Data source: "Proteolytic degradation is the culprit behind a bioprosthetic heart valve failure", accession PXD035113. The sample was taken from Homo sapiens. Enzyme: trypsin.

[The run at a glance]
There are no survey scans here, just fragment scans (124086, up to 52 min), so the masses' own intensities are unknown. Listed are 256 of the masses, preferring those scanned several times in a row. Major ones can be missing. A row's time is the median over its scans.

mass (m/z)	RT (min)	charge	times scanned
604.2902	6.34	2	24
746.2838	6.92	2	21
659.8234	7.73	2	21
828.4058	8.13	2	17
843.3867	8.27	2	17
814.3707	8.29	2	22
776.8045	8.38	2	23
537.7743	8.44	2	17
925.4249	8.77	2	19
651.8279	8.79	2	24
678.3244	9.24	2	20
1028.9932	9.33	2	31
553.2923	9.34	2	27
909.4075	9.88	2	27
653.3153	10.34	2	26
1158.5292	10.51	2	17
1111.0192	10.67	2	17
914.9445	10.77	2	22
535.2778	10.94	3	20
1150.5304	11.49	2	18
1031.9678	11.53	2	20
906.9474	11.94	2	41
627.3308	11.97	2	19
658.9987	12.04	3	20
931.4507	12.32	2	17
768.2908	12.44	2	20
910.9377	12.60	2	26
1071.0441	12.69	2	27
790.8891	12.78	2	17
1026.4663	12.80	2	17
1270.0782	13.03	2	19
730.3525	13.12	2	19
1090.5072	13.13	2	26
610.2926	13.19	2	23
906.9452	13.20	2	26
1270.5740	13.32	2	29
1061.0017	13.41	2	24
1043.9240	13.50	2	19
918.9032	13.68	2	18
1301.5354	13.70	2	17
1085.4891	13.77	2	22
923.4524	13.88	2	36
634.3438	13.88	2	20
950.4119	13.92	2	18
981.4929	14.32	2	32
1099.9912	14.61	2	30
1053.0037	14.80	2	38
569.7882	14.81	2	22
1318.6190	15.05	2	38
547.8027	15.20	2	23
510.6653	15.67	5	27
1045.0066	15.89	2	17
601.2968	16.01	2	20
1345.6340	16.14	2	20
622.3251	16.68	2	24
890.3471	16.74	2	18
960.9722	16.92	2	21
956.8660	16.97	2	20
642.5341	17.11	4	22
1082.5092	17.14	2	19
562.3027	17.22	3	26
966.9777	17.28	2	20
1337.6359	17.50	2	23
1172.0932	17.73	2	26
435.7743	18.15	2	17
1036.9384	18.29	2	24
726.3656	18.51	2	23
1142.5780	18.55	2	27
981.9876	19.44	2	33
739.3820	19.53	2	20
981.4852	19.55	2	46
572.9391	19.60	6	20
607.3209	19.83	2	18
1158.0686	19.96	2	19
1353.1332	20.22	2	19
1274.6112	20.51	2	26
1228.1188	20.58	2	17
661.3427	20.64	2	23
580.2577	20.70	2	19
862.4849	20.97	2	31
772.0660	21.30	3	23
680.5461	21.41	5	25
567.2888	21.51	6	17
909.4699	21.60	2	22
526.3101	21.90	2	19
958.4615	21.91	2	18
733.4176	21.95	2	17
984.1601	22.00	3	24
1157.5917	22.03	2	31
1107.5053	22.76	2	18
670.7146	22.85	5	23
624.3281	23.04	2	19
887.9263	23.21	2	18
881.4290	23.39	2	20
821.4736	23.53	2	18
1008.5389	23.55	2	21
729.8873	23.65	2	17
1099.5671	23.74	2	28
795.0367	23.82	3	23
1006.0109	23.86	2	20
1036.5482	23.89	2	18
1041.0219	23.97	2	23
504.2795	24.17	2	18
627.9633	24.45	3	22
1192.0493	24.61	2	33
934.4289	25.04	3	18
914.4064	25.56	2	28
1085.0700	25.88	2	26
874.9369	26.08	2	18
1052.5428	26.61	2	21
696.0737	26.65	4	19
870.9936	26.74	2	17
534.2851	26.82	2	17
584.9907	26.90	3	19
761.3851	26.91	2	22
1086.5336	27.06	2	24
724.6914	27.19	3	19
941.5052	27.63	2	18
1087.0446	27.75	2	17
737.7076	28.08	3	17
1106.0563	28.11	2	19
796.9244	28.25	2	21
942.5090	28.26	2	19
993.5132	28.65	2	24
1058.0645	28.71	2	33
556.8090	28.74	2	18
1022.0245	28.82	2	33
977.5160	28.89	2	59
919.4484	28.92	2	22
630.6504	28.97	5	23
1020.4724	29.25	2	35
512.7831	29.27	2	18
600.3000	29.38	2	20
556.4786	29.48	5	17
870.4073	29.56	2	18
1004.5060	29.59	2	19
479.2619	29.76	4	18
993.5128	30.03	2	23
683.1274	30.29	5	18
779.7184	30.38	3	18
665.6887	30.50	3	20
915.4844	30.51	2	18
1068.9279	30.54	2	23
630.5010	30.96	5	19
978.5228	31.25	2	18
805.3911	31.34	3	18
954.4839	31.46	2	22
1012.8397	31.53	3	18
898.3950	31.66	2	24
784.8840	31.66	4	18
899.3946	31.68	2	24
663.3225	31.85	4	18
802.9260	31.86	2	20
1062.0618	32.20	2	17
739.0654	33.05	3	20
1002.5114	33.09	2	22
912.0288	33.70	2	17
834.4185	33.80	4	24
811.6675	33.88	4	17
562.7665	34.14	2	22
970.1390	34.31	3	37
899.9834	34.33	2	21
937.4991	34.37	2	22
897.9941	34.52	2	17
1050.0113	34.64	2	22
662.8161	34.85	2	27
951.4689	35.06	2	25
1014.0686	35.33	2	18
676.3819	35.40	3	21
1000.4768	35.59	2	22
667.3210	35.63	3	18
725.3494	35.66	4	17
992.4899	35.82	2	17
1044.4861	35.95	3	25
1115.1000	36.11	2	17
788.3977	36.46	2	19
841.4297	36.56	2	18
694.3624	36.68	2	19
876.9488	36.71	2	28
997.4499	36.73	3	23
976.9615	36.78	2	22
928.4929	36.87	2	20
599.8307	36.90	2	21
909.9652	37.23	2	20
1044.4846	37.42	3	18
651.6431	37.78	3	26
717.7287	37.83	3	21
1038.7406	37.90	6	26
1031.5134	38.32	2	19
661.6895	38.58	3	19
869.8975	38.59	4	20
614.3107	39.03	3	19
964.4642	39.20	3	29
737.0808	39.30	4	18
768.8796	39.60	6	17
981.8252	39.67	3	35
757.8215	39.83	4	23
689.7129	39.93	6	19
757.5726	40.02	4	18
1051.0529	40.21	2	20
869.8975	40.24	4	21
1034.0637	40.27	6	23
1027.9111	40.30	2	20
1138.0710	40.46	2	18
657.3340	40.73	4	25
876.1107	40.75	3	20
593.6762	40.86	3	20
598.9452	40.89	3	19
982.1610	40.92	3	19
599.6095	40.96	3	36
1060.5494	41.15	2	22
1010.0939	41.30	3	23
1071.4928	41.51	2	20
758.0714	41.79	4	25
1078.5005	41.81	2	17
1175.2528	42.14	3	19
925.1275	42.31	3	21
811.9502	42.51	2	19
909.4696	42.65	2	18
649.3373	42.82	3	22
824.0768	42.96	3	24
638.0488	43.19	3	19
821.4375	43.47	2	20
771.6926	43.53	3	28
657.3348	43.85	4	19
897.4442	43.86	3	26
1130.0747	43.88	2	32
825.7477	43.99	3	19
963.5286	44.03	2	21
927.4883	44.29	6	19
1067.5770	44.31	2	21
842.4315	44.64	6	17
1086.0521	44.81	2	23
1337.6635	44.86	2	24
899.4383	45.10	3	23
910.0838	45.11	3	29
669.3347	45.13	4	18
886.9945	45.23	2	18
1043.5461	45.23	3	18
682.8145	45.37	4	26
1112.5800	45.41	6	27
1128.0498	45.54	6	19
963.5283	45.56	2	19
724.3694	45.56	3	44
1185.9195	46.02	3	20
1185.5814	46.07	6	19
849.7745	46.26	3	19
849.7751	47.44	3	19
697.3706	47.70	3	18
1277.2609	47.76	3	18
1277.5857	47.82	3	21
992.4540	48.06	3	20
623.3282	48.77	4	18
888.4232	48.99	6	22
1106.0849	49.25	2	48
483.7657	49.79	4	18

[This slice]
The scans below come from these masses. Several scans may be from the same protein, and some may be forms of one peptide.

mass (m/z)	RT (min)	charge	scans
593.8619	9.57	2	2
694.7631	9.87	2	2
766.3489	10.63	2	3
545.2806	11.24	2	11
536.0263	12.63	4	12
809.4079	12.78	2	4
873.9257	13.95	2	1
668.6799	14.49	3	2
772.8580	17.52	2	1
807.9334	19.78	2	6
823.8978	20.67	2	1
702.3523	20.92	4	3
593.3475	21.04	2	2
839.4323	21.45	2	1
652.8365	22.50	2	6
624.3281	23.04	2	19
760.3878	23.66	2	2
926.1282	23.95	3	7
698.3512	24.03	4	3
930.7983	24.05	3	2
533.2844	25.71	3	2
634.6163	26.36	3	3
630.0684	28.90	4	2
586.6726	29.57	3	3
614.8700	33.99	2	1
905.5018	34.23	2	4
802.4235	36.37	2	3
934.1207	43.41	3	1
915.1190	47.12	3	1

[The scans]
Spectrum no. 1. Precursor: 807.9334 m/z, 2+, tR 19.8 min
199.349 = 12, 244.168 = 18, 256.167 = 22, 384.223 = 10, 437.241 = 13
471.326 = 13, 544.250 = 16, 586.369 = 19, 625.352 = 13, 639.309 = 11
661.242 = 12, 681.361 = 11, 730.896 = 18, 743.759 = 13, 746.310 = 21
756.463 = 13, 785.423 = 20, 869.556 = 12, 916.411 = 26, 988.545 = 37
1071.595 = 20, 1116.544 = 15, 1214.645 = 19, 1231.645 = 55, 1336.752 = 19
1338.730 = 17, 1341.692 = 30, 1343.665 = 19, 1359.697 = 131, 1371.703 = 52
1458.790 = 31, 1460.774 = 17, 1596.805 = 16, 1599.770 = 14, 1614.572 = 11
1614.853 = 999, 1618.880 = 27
Best candidate: [Carbamidomethyl]-VVQC[Carbamidomethyl]SDLGLDKVPK
Probability correct: 0.75
Alternatives: something unlisted (0.25)
Protein: Decorin (DCN, P07585), if the peptide is right
Peak identities: {"y2": 244.168, "b2": 256.167, "b3": 384.223, "y4": 471.326, "b4": 544.250, "b6": 746.310, "y7": 756.463, "y8": 869.556, "b8": 916.411, "y10": 1071.595, "y11": 1231.645, "y12-H2O": 1341.692, "y12": 1359.697, "b12": 1371.703, "y13": 1458.790, "precursor": 1614.853}

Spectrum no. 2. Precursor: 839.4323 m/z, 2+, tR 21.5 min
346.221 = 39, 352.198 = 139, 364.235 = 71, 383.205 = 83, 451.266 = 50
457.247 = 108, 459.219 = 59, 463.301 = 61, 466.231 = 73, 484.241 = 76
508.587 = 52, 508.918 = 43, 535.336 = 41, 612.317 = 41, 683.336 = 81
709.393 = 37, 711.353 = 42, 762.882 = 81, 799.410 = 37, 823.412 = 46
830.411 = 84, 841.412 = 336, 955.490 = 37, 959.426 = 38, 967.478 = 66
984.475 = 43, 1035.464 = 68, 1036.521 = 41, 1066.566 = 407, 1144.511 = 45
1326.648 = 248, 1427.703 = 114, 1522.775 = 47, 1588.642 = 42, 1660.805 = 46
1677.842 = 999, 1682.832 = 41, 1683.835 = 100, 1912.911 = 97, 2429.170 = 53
Best candidate: HIIVAC[Carbamidomethyl]EGSPYVPVH
Probability correct: 0.90
Alternatives: nothing close
Protein: Ribonuclease pancreatic (RNASE1, P07998)
Peak identities: {"b3-H2O": 346.221, "y3": 352.198, "b3": 364.235, "y4": 451.266, "internal PYVP": 457.247, "b4": 463.301, "b9^2": 484.241, "b7": 823.412, "precursor-H2O^2": 830.411, "b9": 967.478, "y9": 984.475, "y10": 1144.511, "b12": 1326.648, "y13": 1427.703, "b14": 1522.775, "precursor": 1677.842}

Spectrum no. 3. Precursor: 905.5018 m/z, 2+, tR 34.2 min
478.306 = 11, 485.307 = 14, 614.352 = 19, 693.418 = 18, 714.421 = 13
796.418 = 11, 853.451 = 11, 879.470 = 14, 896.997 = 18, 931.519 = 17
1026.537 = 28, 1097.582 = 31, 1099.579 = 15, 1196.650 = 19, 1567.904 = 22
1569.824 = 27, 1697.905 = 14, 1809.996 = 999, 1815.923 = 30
Best candidate: LKDKEVAFWTNLFAK
Probability correct: 0.90
Alternatives: nothing close
Protein: Liver carboxylesterase 1 (CES1, P23141)
Peak identities: {"y4": 478.306, "b4": 485.307, "b5": 614.352, "y7": 879.470, "precursor-NH3^2": 896.997, "b8": 931.519, "y8": 1026.537, "y9": 1097.582, "b9-H2O": 1099.579, "y10": 1196.650, "precursor": 1809.996}

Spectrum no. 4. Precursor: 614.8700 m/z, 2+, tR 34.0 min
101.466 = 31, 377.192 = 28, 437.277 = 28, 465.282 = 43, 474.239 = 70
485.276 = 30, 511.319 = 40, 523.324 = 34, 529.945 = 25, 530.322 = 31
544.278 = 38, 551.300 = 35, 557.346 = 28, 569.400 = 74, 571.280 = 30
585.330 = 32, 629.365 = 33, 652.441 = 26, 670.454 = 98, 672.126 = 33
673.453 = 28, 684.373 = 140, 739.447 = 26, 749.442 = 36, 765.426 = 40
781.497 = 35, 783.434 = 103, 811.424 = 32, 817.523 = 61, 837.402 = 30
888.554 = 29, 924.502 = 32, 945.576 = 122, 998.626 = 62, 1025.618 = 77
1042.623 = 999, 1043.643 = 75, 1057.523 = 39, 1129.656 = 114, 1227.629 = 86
Best candidate: VSPGAFTPLVKL
Probability correct: 0.99
Alternatives: nothing close
Protein: Decorin (DCN, P07585)
Peak identities: {"y5": 569.400, "y6-H2O": 652.441, "y6": 670.454, "y7": 817.523, "y8": 888.554, "y9": 945.576, "y10-NH3": 1025.618, "y10": 1042.623, "y11": 1129.656}

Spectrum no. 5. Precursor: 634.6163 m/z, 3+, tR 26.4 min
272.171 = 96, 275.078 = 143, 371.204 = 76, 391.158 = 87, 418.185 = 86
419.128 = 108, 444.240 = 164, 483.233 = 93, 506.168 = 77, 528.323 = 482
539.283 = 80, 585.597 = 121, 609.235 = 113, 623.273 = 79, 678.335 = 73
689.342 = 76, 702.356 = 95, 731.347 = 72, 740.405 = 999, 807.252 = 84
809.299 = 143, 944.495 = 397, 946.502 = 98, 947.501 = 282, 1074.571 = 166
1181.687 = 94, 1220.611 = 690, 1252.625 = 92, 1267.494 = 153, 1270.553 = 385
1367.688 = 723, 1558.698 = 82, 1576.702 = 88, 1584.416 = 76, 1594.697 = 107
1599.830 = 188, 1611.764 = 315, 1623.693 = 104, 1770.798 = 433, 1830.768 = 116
Best candidate: MC[Carbamidomethyl]NEFFEGFPDKQPR
Probability correct: 0.99
Alternatives: nothing close
Protein: Protein S100-A4 (S100A4, P26447)
Peak identities: {"y2": 272.171, "internal NEF": 391.158, "y7^2": 444.240, "y4": 528.323, "y6": 740.405, "y8": 944.495, "y10": 1220.611, "y11": 1367.688, "y14": 1770.798}

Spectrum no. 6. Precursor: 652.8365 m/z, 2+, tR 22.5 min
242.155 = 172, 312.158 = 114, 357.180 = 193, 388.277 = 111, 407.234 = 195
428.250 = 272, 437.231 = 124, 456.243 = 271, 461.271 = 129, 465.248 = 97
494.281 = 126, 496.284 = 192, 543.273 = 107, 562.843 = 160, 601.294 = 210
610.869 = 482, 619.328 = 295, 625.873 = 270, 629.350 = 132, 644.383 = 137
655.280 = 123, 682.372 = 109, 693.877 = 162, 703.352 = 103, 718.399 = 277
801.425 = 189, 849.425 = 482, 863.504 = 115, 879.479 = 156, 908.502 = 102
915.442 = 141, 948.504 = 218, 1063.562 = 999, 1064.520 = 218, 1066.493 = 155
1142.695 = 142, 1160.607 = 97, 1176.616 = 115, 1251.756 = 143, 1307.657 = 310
Best candidate: [Carbamidomethyl]-ALDVMVSTFHK
Probability correct: 0.40
Alternatives: something unlisted (0.60)
Protein: Protein S100-A4 (S100A4, P26447), if the peptide is right
Peak identities: {"b2": 242.155, "b3": 357.180, "a4": 428.250, "b4": 456.243, "y5": 619.328, "y6": 718.399, "y7": 849.425, "y8": 948.504, "y10": 1176.616}

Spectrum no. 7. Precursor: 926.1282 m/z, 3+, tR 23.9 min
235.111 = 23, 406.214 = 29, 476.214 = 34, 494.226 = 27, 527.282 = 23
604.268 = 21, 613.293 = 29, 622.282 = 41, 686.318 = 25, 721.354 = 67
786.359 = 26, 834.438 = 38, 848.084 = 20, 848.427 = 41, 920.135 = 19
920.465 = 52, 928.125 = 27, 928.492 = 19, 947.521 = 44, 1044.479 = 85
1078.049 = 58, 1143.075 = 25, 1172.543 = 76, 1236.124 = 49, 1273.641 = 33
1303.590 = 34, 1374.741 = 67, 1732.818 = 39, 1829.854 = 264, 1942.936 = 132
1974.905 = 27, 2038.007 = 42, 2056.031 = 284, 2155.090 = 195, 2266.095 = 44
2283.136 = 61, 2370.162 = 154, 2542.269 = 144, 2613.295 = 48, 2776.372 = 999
Best candidate: YAATSQVLLPSKDVMQGTDEHVVC[Carbamidomethyl]K
Probability correct: 0.99
Alternatives: nothing close
Protein: Immunoglobulin heavy constant mu (IGHM, P01871)
Peak identities: {"b2": 235.111, "y3": 406.214, "b5-H2O": 476.214, "b5": 494.226, "internal PSKDV": 527.282, "b6-H2O": 604.268, "b6": 622.282, "b7": 721.354, "b8": 834.438, "precursor-H2O^3": 920.135, "precursor-NH3^3": 920.465, "b9": 947.521, "y9": 1044.479, "y19^2": 1078.049, "y10": 1172.543, "y22^2": 1236.124, "y11": 1303.590, "b13": 1374.741, "y15": 1732.818, "y16": 1829.854, "y17": 1942.936, "y18-H2O": 2038.007, "y18": 2056.031, "y19": 2155.090, "y20-NH3": 2266.095, "y20": 2283.136, "y21": 2370.162, "y23": 2542.269, "y24": 2613.295, "precursor": 2776.372}

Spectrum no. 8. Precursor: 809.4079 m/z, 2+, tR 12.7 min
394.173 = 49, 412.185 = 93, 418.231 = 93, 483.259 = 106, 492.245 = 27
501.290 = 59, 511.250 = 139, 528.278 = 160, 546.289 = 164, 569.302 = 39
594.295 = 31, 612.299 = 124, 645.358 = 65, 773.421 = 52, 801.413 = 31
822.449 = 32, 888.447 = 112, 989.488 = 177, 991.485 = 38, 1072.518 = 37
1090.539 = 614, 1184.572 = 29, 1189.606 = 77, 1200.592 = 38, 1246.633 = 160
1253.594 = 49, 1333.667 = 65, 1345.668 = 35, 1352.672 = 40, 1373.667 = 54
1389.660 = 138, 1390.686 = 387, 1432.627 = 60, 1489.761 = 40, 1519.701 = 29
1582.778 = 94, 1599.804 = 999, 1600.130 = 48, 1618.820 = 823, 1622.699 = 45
Best candidate: QVGSGVTTDQVQAEAK
Probability correct: 0.99
Alternatives: nothing close
Protein: Immunoglobulin heavy constant mu (IGHM, P01871) (or a close relative)
Peak identities: {"b5-NH3": 412.185, "y4": 418.231, "b6-NH3": 511.250, "b6": 528.278, "y5": 546.289, "b7-NH3": 612.299, "y6": 645.358, "y7": 773.421, "y8": 888.447, "y9": 989.488, "b11": 1072.518, "y10": 1090.539, "y11": 1189.606, "b12": 1200.592, "y12": 1246.633, "y13": 1333.667, "y14-NH3": 1373.667, "y14": 1390.686, "y15": 1489.761}

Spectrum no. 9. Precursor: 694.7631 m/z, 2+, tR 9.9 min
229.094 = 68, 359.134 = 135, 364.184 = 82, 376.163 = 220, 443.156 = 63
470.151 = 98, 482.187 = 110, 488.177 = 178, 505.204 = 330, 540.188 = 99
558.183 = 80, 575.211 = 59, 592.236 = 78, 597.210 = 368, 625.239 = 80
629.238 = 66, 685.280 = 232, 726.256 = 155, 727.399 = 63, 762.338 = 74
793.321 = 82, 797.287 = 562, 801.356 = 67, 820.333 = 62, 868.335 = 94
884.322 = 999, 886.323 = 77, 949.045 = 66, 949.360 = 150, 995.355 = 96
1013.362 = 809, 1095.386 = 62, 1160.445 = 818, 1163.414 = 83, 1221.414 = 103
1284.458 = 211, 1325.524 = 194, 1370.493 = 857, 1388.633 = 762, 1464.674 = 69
Best candidate: GGGGYTC[Carbamidomethyl]QSGSGWD
Probability correct: 0.40
Alternatives: something unlisted (0.60)
Protein: Desmoplakin (DSP, P15924), if the peptide is right
Peak identities: {"b4": 229.094, "y3-H2O": 359.134, "b9": 868.335, "b11-NH3": 995.355, "y10": 1160.445}

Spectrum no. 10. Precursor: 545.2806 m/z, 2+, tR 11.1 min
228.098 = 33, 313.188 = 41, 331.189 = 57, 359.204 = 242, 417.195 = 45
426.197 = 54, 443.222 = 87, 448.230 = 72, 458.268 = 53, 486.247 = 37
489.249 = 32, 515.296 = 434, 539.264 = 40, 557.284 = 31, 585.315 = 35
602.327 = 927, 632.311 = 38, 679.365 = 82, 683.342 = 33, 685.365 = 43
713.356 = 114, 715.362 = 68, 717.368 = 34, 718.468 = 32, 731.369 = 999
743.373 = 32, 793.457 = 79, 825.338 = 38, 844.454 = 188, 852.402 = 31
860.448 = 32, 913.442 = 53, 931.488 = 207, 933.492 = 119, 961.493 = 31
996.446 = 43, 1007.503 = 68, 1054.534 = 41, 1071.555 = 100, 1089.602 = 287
Best candidate: ASSLESGVPSR
Probability correct: 0.99
Alternatives: nothing close
Protein: Immunoglobulin kappa light chain (P0DOX7) (or a close relative)
Peak identities: {"b3-H2O": 228.098, "y3": 359.204, "y4": 458.268, "y5": 515.296, "y6": 602.327, "b8-H2O": 713.356, "y8": 844.454, "y9": 931.488}

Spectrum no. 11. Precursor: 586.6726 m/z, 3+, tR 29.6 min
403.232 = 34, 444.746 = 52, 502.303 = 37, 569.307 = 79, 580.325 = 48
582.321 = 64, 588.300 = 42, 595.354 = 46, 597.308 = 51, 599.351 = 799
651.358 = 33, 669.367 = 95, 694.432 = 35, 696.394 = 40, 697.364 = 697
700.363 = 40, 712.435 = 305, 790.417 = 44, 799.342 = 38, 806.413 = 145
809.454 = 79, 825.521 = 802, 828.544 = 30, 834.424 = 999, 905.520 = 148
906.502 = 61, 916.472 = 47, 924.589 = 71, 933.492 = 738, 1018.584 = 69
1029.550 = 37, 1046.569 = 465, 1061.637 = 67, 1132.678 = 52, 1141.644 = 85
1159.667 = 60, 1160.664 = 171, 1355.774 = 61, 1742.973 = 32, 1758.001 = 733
Best candidate: RPDSLQHVLLPVLDR
Probability correct: 0.99
Alternatives: nothing close
Protein: Complement factor D (CFD, P00746)
Peak identities: {"y3": 403.232, "y4": 502.303, "b5": 569.307, "b10^2": 580.325, "y5-NH3": 582.321, "y10^2": 595.354, "y5": 599.351, "a6": 669.367, "y6-H2O": 694.432, "b6": 697.364, "y6": 712.435, "y7": 825.521, "b7": 834.424, "b8-NH3": 916.472, "y8": 924.589, "b8": 933.492, "a9": 1018.584, "b9-NH3": 1029.550, "b9": 1046.569, "y9": 1061.637, "b10-H2O": 1141.644, "b10": 1159.667, "b12": 1355.774, "precursor": 1758.001}

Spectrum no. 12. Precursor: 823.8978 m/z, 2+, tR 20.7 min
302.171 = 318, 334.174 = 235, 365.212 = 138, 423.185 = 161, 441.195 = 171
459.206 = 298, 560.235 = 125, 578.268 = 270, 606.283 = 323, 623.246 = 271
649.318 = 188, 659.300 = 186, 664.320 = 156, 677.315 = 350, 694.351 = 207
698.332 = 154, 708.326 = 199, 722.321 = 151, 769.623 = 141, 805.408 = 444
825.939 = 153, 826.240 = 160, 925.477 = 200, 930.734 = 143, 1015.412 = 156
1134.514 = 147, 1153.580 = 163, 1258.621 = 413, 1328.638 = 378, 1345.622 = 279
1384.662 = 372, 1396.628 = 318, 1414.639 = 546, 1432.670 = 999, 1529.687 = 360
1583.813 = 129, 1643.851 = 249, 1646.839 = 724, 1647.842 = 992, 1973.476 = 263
Best candidate: VYAC[Carbamidomethyl]EVTHQGLSSPV
Probability correct: 0.99
Alternatives: nothing close
Protein: Immunoglobulin kappa light chain (P0DOX7) (or a close relative)
Peak identities: {"y3": 302.171, "b3": 334.174, "b5": 623.246, "b12-H2O^2": 664.320, "b13-NH3^2": 708.326, "b6": 722.321, "y9": 925.477, "y11": 1153.580, "b12": 1345.622, "y13": 1384.662, "b13-H2O": 1414.639, "b13": 1432.670, "b14": 1529.687}

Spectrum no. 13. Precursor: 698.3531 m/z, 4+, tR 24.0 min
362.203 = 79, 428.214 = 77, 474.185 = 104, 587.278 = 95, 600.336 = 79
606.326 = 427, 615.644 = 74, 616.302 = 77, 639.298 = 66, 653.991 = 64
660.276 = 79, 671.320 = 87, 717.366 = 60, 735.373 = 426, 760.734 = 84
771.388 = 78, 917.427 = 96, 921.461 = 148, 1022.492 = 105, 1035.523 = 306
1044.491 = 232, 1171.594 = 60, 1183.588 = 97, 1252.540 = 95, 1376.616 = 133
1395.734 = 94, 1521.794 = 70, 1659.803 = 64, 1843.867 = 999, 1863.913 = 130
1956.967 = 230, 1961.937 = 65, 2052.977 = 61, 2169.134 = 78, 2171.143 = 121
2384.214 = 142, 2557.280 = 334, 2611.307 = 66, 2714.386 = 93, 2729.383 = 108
Best candidate: YAATSQVLLPSKD[Methyl]VMQGTDEHVVC[Carbamidomethyl]K
Probability correct: 0.20
Alternatives: YAATSQVLLPSK[Methyl]DVMQGTDEHVVC[Carbamidomethyl]K (0.15); something unlisted (0.65)
The site of the modification is ambiguous.
Protein: Immunoglobulin heavy constant mu (IGHM, P01871), if the peptide is right
Peak identities under the best match: {"y6": 771.388, "y18^2": 1035.523, "y9": 1044.491, "y21-H2O^2": 1183.588, "y14": 1659.803, "y16": 1843.867, "y17": 1956.967, "y18-NH3": 2052.977, "y19": 2169.134, "y21": 2384.214}

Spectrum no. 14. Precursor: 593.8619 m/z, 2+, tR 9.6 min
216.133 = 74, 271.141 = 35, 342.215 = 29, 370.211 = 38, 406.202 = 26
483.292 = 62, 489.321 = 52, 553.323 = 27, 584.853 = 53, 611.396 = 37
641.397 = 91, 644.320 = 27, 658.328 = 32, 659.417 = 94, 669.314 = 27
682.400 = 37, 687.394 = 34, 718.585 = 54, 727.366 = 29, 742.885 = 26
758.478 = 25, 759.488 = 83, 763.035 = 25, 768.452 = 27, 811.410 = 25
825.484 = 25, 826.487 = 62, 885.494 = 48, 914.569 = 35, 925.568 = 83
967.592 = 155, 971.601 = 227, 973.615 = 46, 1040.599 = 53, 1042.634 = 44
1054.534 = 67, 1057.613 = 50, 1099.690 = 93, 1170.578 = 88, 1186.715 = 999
Best candidate: SKGGVVGIKVDK
Probability correct: 0.99
Alternatives: nothing close
Protein: Fructose-bisphosphate aldolase A (ALDOA, P04075)
Peak identities: {"b2": 216.133, "internal KGGV": 342.215, "precursor-H2O^2": 584.853, "y6-H2O": 641.397, "y6": 659.417, "y7": 758.478, "y9": 914.569, "b10": 925.568, "y10": 971.601, "b11": 1040.599, "y11": 1099.690, "precursor": 1186.715}

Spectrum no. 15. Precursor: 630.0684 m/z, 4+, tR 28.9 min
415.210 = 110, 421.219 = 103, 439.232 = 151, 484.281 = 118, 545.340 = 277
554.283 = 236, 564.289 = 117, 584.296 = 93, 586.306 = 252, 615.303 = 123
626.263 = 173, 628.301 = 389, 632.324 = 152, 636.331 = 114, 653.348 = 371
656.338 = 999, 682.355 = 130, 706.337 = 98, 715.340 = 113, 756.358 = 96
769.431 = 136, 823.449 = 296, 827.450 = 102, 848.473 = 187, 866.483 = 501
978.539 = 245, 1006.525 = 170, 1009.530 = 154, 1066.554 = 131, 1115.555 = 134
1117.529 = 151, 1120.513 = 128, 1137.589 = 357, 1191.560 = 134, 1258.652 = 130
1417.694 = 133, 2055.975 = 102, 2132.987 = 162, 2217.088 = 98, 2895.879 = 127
Best candidate: VDRDVAPGT[Dehydrated]LC[Carbamidomethyl]DVAGWGIVNHAGR
Probability correct: 0.35
Alternatives: something unlisted (0.65)
Protein: Complement factor D (CFD, P00746), if the peptide is right
Peak identities: {"y5": 554.283, "internal PGT[Dehydrated]LC[Carbamidomethyl]D": 626.263, "y6-NH3": 636.331, "y6": 653.348, "b6": 656.338, "y14^2": 756.358, "y8": 823.449, "a10": 978.539, "b10": 1006.525, "y9": 1009.530, "y10": 1066.554, "y11": 1137.589}

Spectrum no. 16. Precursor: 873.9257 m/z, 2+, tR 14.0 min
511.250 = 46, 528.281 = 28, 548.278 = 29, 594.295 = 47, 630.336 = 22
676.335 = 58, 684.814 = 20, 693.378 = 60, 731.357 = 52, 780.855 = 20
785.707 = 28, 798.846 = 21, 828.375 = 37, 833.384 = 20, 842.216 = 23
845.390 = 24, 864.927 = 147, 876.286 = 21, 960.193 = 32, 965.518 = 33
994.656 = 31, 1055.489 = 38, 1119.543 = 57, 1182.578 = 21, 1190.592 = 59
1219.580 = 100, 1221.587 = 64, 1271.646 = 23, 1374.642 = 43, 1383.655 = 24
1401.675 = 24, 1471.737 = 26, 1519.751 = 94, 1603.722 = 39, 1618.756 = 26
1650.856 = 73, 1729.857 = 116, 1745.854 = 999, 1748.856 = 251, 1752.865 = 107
Against scan 8, the neutral mass is about 129.04 Da heavier. The peaks in common include scan 8's b6. Moved by the same mass: scan 8's y10 to 1219.580 (y11 here), y14 to 1519.751 (y15 here).
Best candidate: QVGSGVTTDQVQAEAKE
Probability correct: 0.75
Alternatives: something unlisted (0.25)
Protein: Immunoglobulin heavy constant mu (IGHM, P01871) (or a close relative), if the peptide is right
Peak identities: {"b6-NH3": 511.250, "b6": 528.281, "b9-NH3": 828.375, "b9": 845.390, "precursor-H2O^2": 864.927, "b11-NH3": 1055.489, "b12-H2O": 1182.578, "y11": 1219.580, "b13": 1271.646, "b14-NH3": 1383.655, "b15": 1471.737, "y15": 1519.751}

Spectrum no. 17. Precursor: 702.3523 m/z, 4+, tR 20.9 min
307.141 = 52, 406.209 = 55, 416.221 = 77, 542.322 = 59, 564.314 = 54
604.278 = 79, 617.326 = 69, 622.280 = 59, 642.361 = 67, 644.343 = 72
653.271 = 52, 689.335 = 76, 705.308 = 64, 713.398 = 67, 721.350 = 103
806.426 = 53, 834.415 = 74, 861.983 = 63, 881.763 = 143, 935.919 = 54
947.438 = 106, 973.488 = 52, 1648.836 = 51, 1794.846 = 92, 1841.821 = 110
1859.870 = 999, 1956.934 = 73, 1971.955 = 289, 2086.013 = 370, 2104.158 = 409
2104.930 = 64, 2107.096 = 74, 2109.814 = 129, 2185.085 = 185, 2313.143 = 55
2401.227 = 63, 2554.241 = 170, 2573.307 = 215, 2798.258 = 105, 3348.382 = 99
Best candidate: YAATSQVLLPSKDVM[Oxidation]QGTDE[Methyl]HVVC[Carbamidomethyl]K
Probability correct: 0.10
Alternatives: YAATSQVLLPSKD[Methyl]VM[Oxidation]QGTDEHVVC[Carbamidomethyl]K (0.10); YAATSQVLLPSKDVM[Oxidation]QGTD[Methyl]EHVVC[Carbamidomethyl]K (0.10); YAATSQVLLPSK[Methyl]DVM[Oxidation]QGTDEHVVC[Carbamidomethyl]K (0.05); something unlisted (0.65)
The site of the modification is ambiguous.
Protein: Immunoglobulin heavy constant mu (IGHM, P01871), if the peptide is right
Peak identities under the best match: {"y2": 307.141, "y3": 406.209, "b6": 622.280, "b7": 721.350, "y22^3": 834.415, "y24^3": 881.763, "y16-H2O": 1841.821, "y16": 1859.870, "y18": 2086.013, "y19": 2185.085, "y20": 2313.143, "y23-H2O": 2554.241}

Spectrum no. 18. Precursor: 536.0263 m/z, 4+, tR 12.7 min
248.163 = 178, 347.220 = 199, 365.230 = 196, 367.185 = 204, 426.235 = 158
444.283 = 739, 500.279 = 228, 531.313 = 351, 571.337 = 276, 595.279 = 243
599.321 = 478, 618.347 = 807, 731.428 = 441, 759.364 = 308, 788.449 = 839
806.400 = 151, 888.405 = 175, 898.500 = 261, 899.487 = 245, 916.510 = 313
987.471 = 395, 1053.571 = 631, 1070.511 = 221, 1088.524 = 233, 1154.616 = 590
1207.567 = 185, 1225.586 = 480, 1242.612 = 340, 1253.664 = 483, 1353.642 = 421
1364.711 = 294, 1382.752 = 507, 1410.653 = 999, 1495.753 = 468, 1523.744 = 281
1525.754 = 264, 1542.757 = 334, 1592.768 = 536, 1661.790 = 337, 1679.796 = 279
Best candidate: HKVYAC[Carbamidomethyl]EVTHQGLSSPVTK
Probability correct: 0.99
Alternatives: nothing close
Protein: Immunoglobulin kappa light chain (P0DOX7) (or a close relative)
Peak identities: {"y2": 248.163, "b3-H2O": 347.220, "b3": 365.230, "y4": 444.283, "y5": 531.313, "a5": 571.337, "b5": 599.321, "y6": 618.347, "y7": 731.428, "b6": 759.364, "y8": 788.449, "b7": 888.405, "y9-H2O": 898.500, "y9-NH3": 899.487, "y9": 916.510, "b8": 987.471, "y10": 1053.571, "b9-H2O": 1070.511, "b9": 1088.524, "y11": 1154.616, "b10-H2O": 1207.567, "b10": 1225.586, "b11": 1353.642, "y13-H2O": 1364.711, "b12": 1410.653, "a13": 1495.753, "b13": 1523.744, "y14-NH3": 1525.754, "y14": 1542.757, "b14-H2O": 1592.768, "b15-H2O": 1679.796}

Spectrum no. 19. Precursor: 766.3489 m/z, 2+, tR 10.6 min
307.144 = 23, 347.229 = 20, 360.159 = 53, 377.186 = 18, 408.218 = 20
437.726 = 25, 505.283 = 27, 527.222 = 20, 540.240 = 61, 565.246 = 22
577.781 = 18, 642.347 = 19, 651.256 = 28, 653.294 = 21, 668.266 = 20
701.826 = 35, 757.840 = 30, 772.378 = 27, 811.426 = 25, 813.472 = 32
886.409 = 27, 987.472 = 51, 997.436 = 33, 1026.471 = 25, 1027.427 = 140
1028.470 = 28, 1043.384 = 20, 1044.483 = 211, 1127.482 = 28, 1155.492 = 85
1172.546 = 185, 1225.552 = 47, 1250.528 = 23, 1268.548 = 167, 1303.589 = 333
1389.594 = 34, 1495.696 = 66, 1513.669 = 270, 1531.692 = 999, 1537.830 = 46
Best candidate: no reliable match

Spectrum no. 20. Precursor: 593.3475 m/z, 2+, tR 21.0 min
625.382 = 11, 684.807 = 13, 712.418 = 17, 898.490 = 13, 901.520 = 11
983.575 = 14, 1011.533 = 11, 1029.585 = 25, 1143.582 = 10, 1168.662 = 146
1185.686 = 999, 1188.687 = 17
Best candidate: RQIQVSWLR
Probability correct: 0.90
Alternatives: nothing close
Protein: Immunoglobulin heavy constant mu (IGHM, P01871)
Peak identities: {"b5": 625.382, "b6": 712.418, "b7": 898.490, "y7": 901.520, "y8": 1029.585, "precursor": 1185.686}

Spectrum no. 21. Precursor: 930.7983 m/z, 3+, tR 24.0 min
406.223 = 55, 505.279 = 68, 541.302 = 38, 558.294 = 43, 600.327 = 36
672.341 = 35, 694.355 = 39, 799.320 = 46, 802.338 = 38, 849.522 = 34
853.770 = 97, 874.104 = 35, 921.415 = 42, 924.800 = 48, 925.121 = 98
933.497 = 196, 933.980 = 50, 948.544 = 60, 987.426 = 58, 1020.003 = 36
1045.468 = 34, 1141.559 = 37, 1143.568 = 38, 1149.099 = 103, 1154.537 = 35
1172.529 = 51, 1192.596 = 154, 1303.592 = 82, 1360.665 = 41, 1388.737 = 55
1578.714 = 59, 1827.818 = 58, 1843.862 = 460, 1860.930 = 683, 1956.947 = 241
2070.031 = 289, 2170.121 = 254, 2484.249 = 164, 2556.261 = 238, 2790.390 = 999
Best candidate: YAATSQVLLPSKD[Methyl]VMQGTDEHVVC[Carbamidomethyl]K
Probability correct: 0.20
Alternatives: YAATSQVLLPSK[Methyl]DVMQGTDEHVVC[Carbamidomethyl]K (0.15); something unlisted (0.65)
The site of the modification is ambiguous.
Protein: Immunoglobulin heavy constant mu (IGHM, P01871), if the peptide is right
Peak identities under the best match: {"y4": 505.279, "internal PSKD[Methyl]VM": 672.341, "precursor-H2O^3": 924.800, "precursor-NH3^3": 925.121, "b21^2": 1143.568, "y20^2": 1149.099, "y10-H2O": 1154.537, "y10": 1172.529, "y21^2": 1192.596, "y11": 1303.592, "b13": 1388.737, "y16": 1843.862, "y17": 1956.947, "y18": 2070.031, "b23": 2484.249, "y23": 2556.261, "precursor": 2790.390}

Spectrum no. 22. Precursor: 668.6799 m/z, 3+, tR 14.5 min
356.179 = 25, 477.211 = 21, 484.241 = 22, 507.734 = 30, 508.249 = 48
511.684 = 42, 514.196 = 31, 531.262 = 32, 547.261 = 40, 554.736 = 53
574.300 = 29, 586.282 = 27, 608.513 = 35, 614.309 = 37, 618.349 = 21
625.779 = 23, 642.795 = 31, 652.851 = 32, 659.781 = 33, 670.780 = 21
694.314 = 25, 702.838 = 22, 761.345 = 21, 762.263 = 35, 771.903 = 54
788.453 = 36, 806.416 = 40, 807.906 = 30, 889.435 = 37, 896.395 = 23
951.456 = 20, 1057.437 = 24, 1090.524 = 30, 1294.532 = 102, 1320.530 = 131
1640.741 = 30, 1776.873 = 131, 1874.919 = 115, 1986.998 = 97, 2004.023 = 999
Compared with scan 18, the neutral mass is about 137.06 Da lighter. Recurring here: scan 18's y6 and y8. Shifted by that mass: scan 18's b9 to 951.456 (b8 here).
Best candidate: KVYAC[Carbamidomethyl]EVTHQGLSSPVTK
Probability correct: 0.60
Alternatives: something unlisted (0.40)
Protein: Immunoglobulin kappa light chain (P0DOX7) (or a close relative), if the peptide is right
Peak identities: {"y6": 618.349, "y8": 788.453, "b8": 951.456, "b15-NH3": 1640.741, "y16": 1776.873, "precursor": 2004.023}

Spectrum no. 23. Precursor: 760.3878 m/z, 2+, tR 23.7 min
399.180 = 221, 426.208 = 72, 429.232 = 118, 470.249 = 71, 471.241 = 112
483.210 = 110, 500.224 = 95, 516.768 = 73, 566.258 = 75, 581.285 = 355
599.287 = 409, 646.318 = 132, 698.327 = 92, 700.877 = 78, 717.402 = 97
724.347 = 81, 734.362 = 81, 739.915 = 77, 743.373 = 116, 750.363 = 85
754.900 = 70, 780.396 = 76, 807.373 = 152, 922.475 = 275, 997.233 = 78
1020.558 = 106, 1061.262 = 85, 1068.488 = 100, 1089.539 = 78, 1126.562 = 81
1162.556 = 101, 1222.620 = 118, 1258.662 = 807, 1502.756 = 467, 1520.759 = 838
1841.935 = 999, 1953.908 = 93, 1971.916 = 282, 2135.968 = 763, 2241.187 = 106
Best candidate: NFHTVPYMVGINK
Probability correct: 0.90
Alternatives: nothing close
Protein: Liver carboxylesterase 1 (CES1, P23141)
Peak identities: {"b3": 399.180, "b4": 500.224, "b5-H2O": 581.285, "b5": 599.287, "y9": 1020.558, "b9": 1089.539, "y11": 1258.662}

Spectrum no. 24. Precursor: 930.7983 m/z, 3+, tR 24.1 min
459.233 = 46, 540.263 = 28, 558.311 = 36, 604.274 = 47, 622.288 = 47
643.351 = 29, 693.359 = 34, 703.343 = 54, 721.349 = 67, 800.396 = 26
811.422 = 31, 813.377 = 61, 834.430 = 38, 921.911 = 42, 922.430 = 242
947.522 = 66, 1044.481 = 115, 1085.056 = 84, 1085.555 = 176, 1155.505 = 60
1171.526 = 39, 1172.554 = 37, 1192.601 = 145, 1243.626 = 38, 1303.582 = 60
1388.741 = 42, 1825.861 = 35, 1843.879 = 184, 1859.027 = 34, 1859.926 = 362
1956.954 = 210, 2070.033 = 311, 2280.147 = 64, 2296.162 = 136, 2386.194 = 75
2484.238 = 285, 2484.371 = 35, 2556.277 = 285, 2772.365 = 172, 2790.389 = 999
Best candidate: no reliable match

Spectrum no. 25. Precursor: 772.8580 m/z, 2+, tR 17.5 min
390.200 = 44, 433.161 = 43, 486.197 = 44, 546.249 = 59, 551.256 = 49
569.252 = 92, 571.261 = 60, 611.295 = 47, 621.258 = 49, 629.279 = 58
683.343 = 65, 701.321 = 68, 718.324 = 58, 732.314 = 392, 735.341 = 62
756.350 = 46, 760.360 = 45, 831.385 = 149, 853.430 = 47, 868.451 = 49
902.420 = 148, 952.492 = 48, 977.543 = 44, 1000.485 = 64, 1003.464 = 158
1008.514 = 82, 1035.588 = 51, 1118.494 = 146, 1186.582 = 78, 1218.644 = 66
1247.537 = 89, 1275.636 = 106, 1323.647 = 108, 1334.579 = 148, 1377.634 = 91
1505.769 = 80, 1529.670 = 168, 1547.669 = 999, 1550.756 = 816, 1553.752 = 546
Best candidate: VTPEDTAVYYC[Carbamidomethyl]AR
Probability correct: 0.99
Alternatives: nothing close
Protein: Immunoglobulin heavy variable 6-1 (IGHV6-1, A0A0B4J1U7)
Peak identities: {"y4": 569.252, "y5": 732.314, "y6": 831.385, "y7": 902.420, "y8": 1003.464, "y9": 1118.494, "y10": 1247.537}

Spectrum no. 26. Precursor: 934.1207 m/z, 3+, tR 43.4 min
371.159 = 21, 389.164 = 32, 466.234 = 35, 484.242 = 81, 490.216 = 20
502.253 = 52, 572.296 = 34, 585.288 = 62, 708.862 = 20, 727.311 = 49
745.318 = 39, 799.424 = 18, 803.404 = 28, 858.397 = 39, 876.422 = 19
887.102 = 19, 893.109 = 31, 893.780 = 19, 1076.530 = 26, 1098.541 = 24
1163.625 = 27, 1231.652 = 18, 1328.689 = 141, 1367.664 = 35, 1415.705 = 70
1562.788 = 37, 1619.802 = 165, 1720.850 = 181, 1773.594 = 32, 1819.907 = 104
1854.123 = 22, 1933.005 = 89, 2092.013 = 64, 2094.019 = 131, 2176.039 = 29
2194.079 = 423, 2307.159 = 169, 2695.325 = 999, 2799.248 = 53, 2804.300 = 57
Best candidate: ESATITC[Carbamidomethyl]LVTGFSPAD[Carbamidomethyl]VFVQWMQR
Probability correct: 0.20
Alternatives: ESATITC[Carbamidomethyl]LVTGFSPADVFVQWM[Carbamidomethyl]QR (0.15); something unlisted (0.65)
The site of the modification is ambiguous.
Protein: Immunoglobulin heavy constant mu (IGHM, P01871) (or a close relative), if the peptide is right
Peak identities under the best match: {"b4-H2O": 371.159, "b4": 389.164, "b5-H2O": 484.242, "b5": 502.253, "b6-H2O": 585.288, "b7-H2O": 745.318, "b8-H2O": 858.397, "b8": 876.422, "b10": 1076.530, "b13": 1367.664, "y11-H2O": 1415.705}

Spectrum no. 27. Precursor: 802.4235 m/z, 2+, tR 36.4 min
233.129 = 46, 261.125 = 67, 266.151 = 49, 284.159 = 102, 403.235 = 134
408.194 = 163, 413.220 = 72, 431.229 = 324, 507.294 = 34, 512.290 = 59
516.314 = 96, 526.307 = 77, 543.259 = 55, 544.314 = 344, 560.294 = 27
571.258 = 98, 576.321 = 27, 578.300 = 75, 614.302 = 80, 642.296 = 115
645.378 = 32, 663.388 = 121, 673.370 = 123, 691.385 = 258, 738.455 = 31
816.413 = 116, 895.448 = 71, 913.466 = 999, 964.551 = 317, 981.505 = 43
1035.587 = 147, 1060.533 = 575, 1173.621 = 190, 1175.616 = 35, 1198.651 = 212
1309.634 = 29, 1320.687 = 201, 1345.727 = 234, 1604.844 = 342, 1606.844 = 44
Best candidate: PSVFIFPPSDEQLK
Probability correct: 0.90
Alternatives: nothing close
Protein: Immunoglobulin kappa light chain (P0DOX7) (or a close relative)
Peak identities: {"b3-H2O": 266.151, "b3": 284.159, "a4": 403.235, "b4-H2O": 413.220, "b4": 431.229, "internal VFIF": 507.294, "b5-H2O": 526.307, "b5": 544.314, "a6": 663.388, "b6-H2O": 673.370, "b6": 691.385, "y7": 816.413, "y8-H2O": 895.448, "y8": 913.466, "y9": 1060.533, "y10": 1173.621, "y11": 1320.687}

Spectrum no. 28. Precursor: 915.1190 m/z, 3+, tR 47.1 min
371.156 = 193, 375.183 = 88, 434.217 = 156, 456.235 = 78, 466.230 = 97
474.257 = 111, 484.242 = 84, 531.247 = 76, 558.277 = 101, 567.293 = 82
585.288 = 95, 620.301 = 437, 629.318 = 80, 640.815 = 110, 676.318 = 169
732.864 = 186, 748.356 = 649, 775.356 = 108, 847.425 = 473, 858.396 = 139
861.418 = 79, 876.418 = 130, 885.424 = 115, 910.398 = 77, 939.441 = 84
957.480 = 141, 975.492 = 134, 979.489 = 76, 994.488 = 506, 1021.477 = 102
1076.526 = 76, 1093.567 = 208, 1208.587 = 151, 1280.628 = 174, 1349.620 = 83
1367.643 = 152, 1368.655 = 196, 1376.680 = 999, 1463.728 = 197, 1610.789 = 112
Best candidate: ESATITC[Carbamidomethyl]LVTGFSPADVFVQWMQR
Probability correct: 0.90
Alternatives: nothing close
Protein: Immunoglobulin heavy constant mu (IGHM, P01871) (or a close relative)
Peak identities: {"b4-H2O": 371.156, "y3": 434.217, "b5-H2O": 484.242, "b6-H2O": 585.288, "y4": 620.301, "y5": 748.356, "y6": 847.425, "b8-H2O": 858.396, "b8": 876.418, "b9-H2O": 957.480, "b9": 975.492, "y7": 994.488, "b10": 1076.526, "y8": 1093.567, "y9": 1208.587, "b12": 1280.628, "b13-H2O": 1349.620, "b13": 1367.643, "b13 M+1": 1368.655, "y11": 1376.680, "y12": 1463.728, "y13": 1610.789}

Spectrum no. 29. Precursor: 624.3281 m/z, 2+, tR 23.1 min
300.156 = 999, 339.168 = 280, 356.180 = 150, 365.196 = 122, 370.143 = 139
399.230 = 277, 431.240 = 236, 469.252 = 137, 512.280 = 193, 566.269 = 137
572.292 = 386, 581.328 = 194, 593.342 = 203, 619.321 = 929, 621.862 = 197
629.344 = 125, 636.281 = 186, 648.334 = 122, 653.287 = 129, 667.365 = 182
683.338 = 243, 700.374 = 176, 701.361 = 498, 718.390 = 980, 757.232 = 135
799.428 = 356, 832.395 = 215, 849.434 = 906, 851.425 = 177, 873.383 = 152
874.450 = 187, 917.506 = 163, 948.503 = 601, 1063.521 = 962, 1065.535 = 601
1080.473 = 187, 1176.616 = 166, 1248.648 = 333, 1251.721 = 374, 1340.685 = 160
Best candidate: ALDVMVSTFHK
Probability correct: 0.99
Alternatives: nothing close
Protein: Protein S100-A4 (S100A4, P26447)
Peak identities: {"b3": 300.156, "b4": 399.230, "y3": 431.240, "y5": 619.321, "b6": 629.344, "y6-H2O": 700.374, "y6-NH3": 701.361, "y6": 718.390, "y7-NH3": 832.395, "y7": 849.434, "y8": 948.503, "y9": 1063.521, "y10": 1176.616}

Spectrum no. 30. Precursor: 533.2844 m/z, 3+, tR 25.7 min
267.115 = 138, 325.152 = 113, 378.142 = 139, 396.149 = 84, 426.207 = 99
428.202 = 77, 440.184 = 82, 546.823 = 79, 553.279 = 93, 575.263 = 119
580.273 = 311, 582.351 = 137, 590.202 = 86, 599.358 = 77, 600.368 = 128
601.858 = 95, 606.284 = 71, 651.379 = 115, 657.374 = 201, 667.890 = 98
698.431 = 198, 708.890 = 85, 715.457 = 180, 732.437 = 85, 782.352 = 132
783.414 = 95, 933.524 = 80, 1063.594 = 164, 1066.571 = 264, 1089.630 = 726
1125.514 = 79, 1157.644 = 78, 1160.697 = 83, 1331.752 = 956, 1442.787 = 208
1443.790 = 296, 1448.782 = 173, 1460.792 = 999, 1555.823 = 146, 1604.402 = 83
Best candidate: HEEIAMATVTALRR
Probability correct: 0.90
Alternatives: nothing close
Protein: Fructose-bisphosphate aldolase A (ALDOA, P04075)
Peak identities: {"b3-H2O": 378.142, "b3": 396.149, "b5": 580.273, "y5-NH3": 599.358, "y11^2": 601.858, "y12-H2O^2": 657.374, "y6-NH3": 698.431, "y6": 715.457, "b7": 782.352, "y10": 1089.630, "y12": 1331.752, "y13-H2O": 1442.787, "y13-H2O M+1": 1443.790, "y13": 1460.792}

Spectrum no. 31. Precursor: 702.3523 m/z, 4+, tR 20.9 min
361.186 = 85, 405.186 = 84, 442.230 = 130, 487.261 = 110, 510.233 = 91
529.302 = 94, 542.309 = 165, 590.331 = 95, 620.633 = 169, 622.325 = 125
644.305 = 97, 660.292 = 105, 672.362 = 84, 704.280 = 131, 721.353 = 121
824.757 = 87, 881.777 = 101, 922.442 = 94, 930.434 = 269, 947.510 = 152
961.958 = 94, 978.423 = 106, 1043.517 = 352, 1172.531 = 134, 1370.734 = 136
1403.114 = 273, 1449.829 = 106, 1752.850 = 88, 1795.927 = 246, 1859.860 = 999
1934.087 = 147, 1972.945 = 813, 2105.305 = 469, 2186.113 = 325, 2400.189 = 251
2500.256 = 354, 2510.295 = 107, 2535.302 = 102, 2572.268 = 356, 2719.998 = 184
Best candidate: YAATSQVLLPSKD[Methyl]VM[Oxidation]QGTDEHVVC[Carbamidomethyl]K
Probability correct: 0.20
Alternatives: YAATSQVLLPSK[Methyl]DVM[Oxidation]QGTDEHVVC[Carbamidomethyl]K (0.15); something unlisted (0.65)
The site of the modification is ambiguous.
Protein: Immunoglobulin heavy constant mu (IGHM, P01871), if the peptide is right
Peak identities under the best match: {"internal PSKD[Methyl]": 442.230, "y16^3": 620.633, "y11^2": 660.292, "b7": 721.353, "y24^3": 881.777, "y16^2": 930.434, "b9": 947.510, "y18^2": 1043.517, "y10": 1172.531, "b13-H2O": 1370.734, "y16": 1859.860, "y17": 1972.945, "y21": 2400.189, "b23": 2500.256, "y23": 2572.268}

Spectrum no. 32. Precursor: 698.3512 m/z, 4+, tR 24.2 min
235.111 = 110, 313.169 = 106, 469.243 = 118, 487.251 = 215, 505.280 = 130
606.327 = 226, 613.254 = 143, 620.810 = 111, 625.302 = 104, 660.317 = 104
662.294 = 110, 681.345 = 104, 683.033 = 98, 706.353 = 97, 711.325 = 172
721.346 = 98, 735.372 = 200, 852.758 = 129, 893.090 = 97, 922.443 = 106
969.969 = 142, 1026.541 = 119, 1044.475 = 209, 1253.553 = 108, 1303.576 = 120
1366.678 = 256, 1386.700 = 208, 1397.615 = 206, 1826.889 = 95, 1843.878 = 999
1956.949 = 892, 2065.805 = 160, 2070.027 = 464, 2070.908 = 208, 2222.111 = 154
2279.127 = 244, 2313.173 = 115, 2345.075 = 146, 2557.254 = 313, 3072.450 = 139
Best candidate: no peptide assigned

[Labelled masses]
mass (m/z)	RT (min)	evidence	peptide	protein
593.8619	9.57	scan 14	SKGGVVGIKVDK	ALDOA
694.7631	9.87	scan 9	GGGGYTC[Carbamidomethyl]QSGSGWD (only a guess)	DSP, if the peptide is right
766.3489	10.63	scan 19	not assigned	-
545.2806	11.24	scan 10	ASSLESGVPSR	Immunoglobulin kappa light chain (P0DOX7) (or a close relative)
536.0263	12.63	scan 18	HKVYAC[Carbamidomethyl]EVTHQGLSSPVTK	Immunoglobulin kappa light chain (P0DOX7) (or a close relative)
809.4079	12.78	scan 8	QVGSGVTTDQVQAEAK	IGHM (or a close relative)
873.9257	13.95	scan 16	QVGSGVTTDQVQAEAKE (uncertain)	IGHM (or a close relative), if the peptide is right
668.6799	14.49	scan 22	KVYAC[Carbamidomethyl]EVTHQGLSSPVTK (uncertain)	Immunoglobulin kappa light chain (P0DOX7) (or a close relative), if the peptide is right
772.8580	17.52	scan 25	VTPEDTAVYYC[Carbamidomethyl]AR	IGHV6-1
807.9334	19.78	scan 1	[Carbamidomethyl]-VVQC[Carbamidomethyl]SDLGLDKVPK (uncertain)	DCN, if the peptide is right
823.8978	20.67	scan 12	VYAC[Carbamidomethyl]EVTHQGLSSPV	Immunoglobulin kappa light chain (P0DOX7) (or a close relative)
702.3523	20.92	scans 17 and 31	YAATSQVLLPSKD[Methyl]VM[Oxidation]QGTDEHVVC[Carbamidomethyl]K (only a guess)	IGHM, if the peptide is right
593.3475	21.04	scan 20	RQIQVSWLR	IGHM
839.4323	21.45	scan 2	HIIVAC[Carbamidomethyl]EGSPYVPVH	RNASE1
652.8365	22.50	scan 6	[Carbamidomethyl]-ALDVMVSTFHK (only a guess)	S100A4, if the peptide is right
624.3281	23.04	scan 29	ALDVMVSTFHK	S100A4
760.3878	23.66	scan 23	NFHTVPYMVGINK	CES1
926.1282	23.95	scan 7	YAATSQVLLPSKDVMQGTDEHVVC[Carbamidomethyl]K	IGHM
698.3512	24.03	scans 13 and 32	YAATSQVLLPSKD[Methyl]VMQGTDEHVVC[Carbamidomethyl]K (only a guess)	IGHM, if the peptide is right
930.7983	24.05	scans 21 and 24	YAATSQVLLPSKD[Methyl]VMQGTDEHVVC[Carbamidomethyl]K (only a guess)	IGHM, if the peptide is right
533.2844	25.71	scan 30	HEEIAMATVTALRR	ALDOA
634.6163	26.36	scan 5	MC[Carbamidomethyl]NEFFEGFPDKQPR	S100A4
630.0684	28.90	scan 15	VDRDVAPGT[Dehydrated]LC[Carbamidomethyl]DVAGWGIVNHAGR (only a guess)	CFD, if the peptide is right
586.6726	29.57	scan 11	RPDSLQHVLLPVLDR	CFD
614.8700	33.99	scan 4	VSPGAFTPLVKL	DCN
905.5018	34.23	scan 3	LKDKEVAFWTNLFAK	CES1
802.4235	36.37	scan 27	PSVFIFPPSDEQLK	Immunoglobulin kappa light chain (P0DOX7) (or a close relative)
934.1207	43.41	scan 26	ESATITC[Carbamidomethyl]LVTGFSPAD[Carbamidomethyl]VFVQWMQR (only a guess)	IGHM (or a close relative), if the peptide is right
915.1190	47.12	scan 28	ESATITC[Carbamidomethyl]LVTGFSPADVFVQWMQR	IGHM (or a close relative)

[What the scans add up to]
- Scans 3 and 23: 2 peptides of Liver carboxylesterase 1 (CES1, P23141). These scans cover residues 340-352 and 539-553 of its 567 residues.
- Scans 5 and 29: 2 peptides of Protein S100-A4 (S100A4, P26447). These scans cover residues 8-18 and 85-99 of its 101 residues. Scan 6 may belong here too.
- Scans 7, 8, 20 and 28: 4 peptides of Immunoglobulin heavy constant mu (IGHM, P01871). These scans cover residues 65-89, 142-150, 154-169 and 345-368 of its 474 residues. 2 of the peptides could also come from a close relative. Scans 13, 16, 17, 21, 26 and 31 may belong here too.
- Scans 10, 12, 18 and 27: 4 peptides of Immunoglobulin kappa light chain (P0DOX7). These scans cover residues 51-61, 113-126 and 189-207 of its 214 residues. Each could also come from a close relative. Scan 22 may belong here too.
- Scans 14 and 30: 2 peptides of Fructose-bisphosphate aldolase A (ALDOA, P04075). These scans cover residues 100-111 and 246-259 of its 364 residues.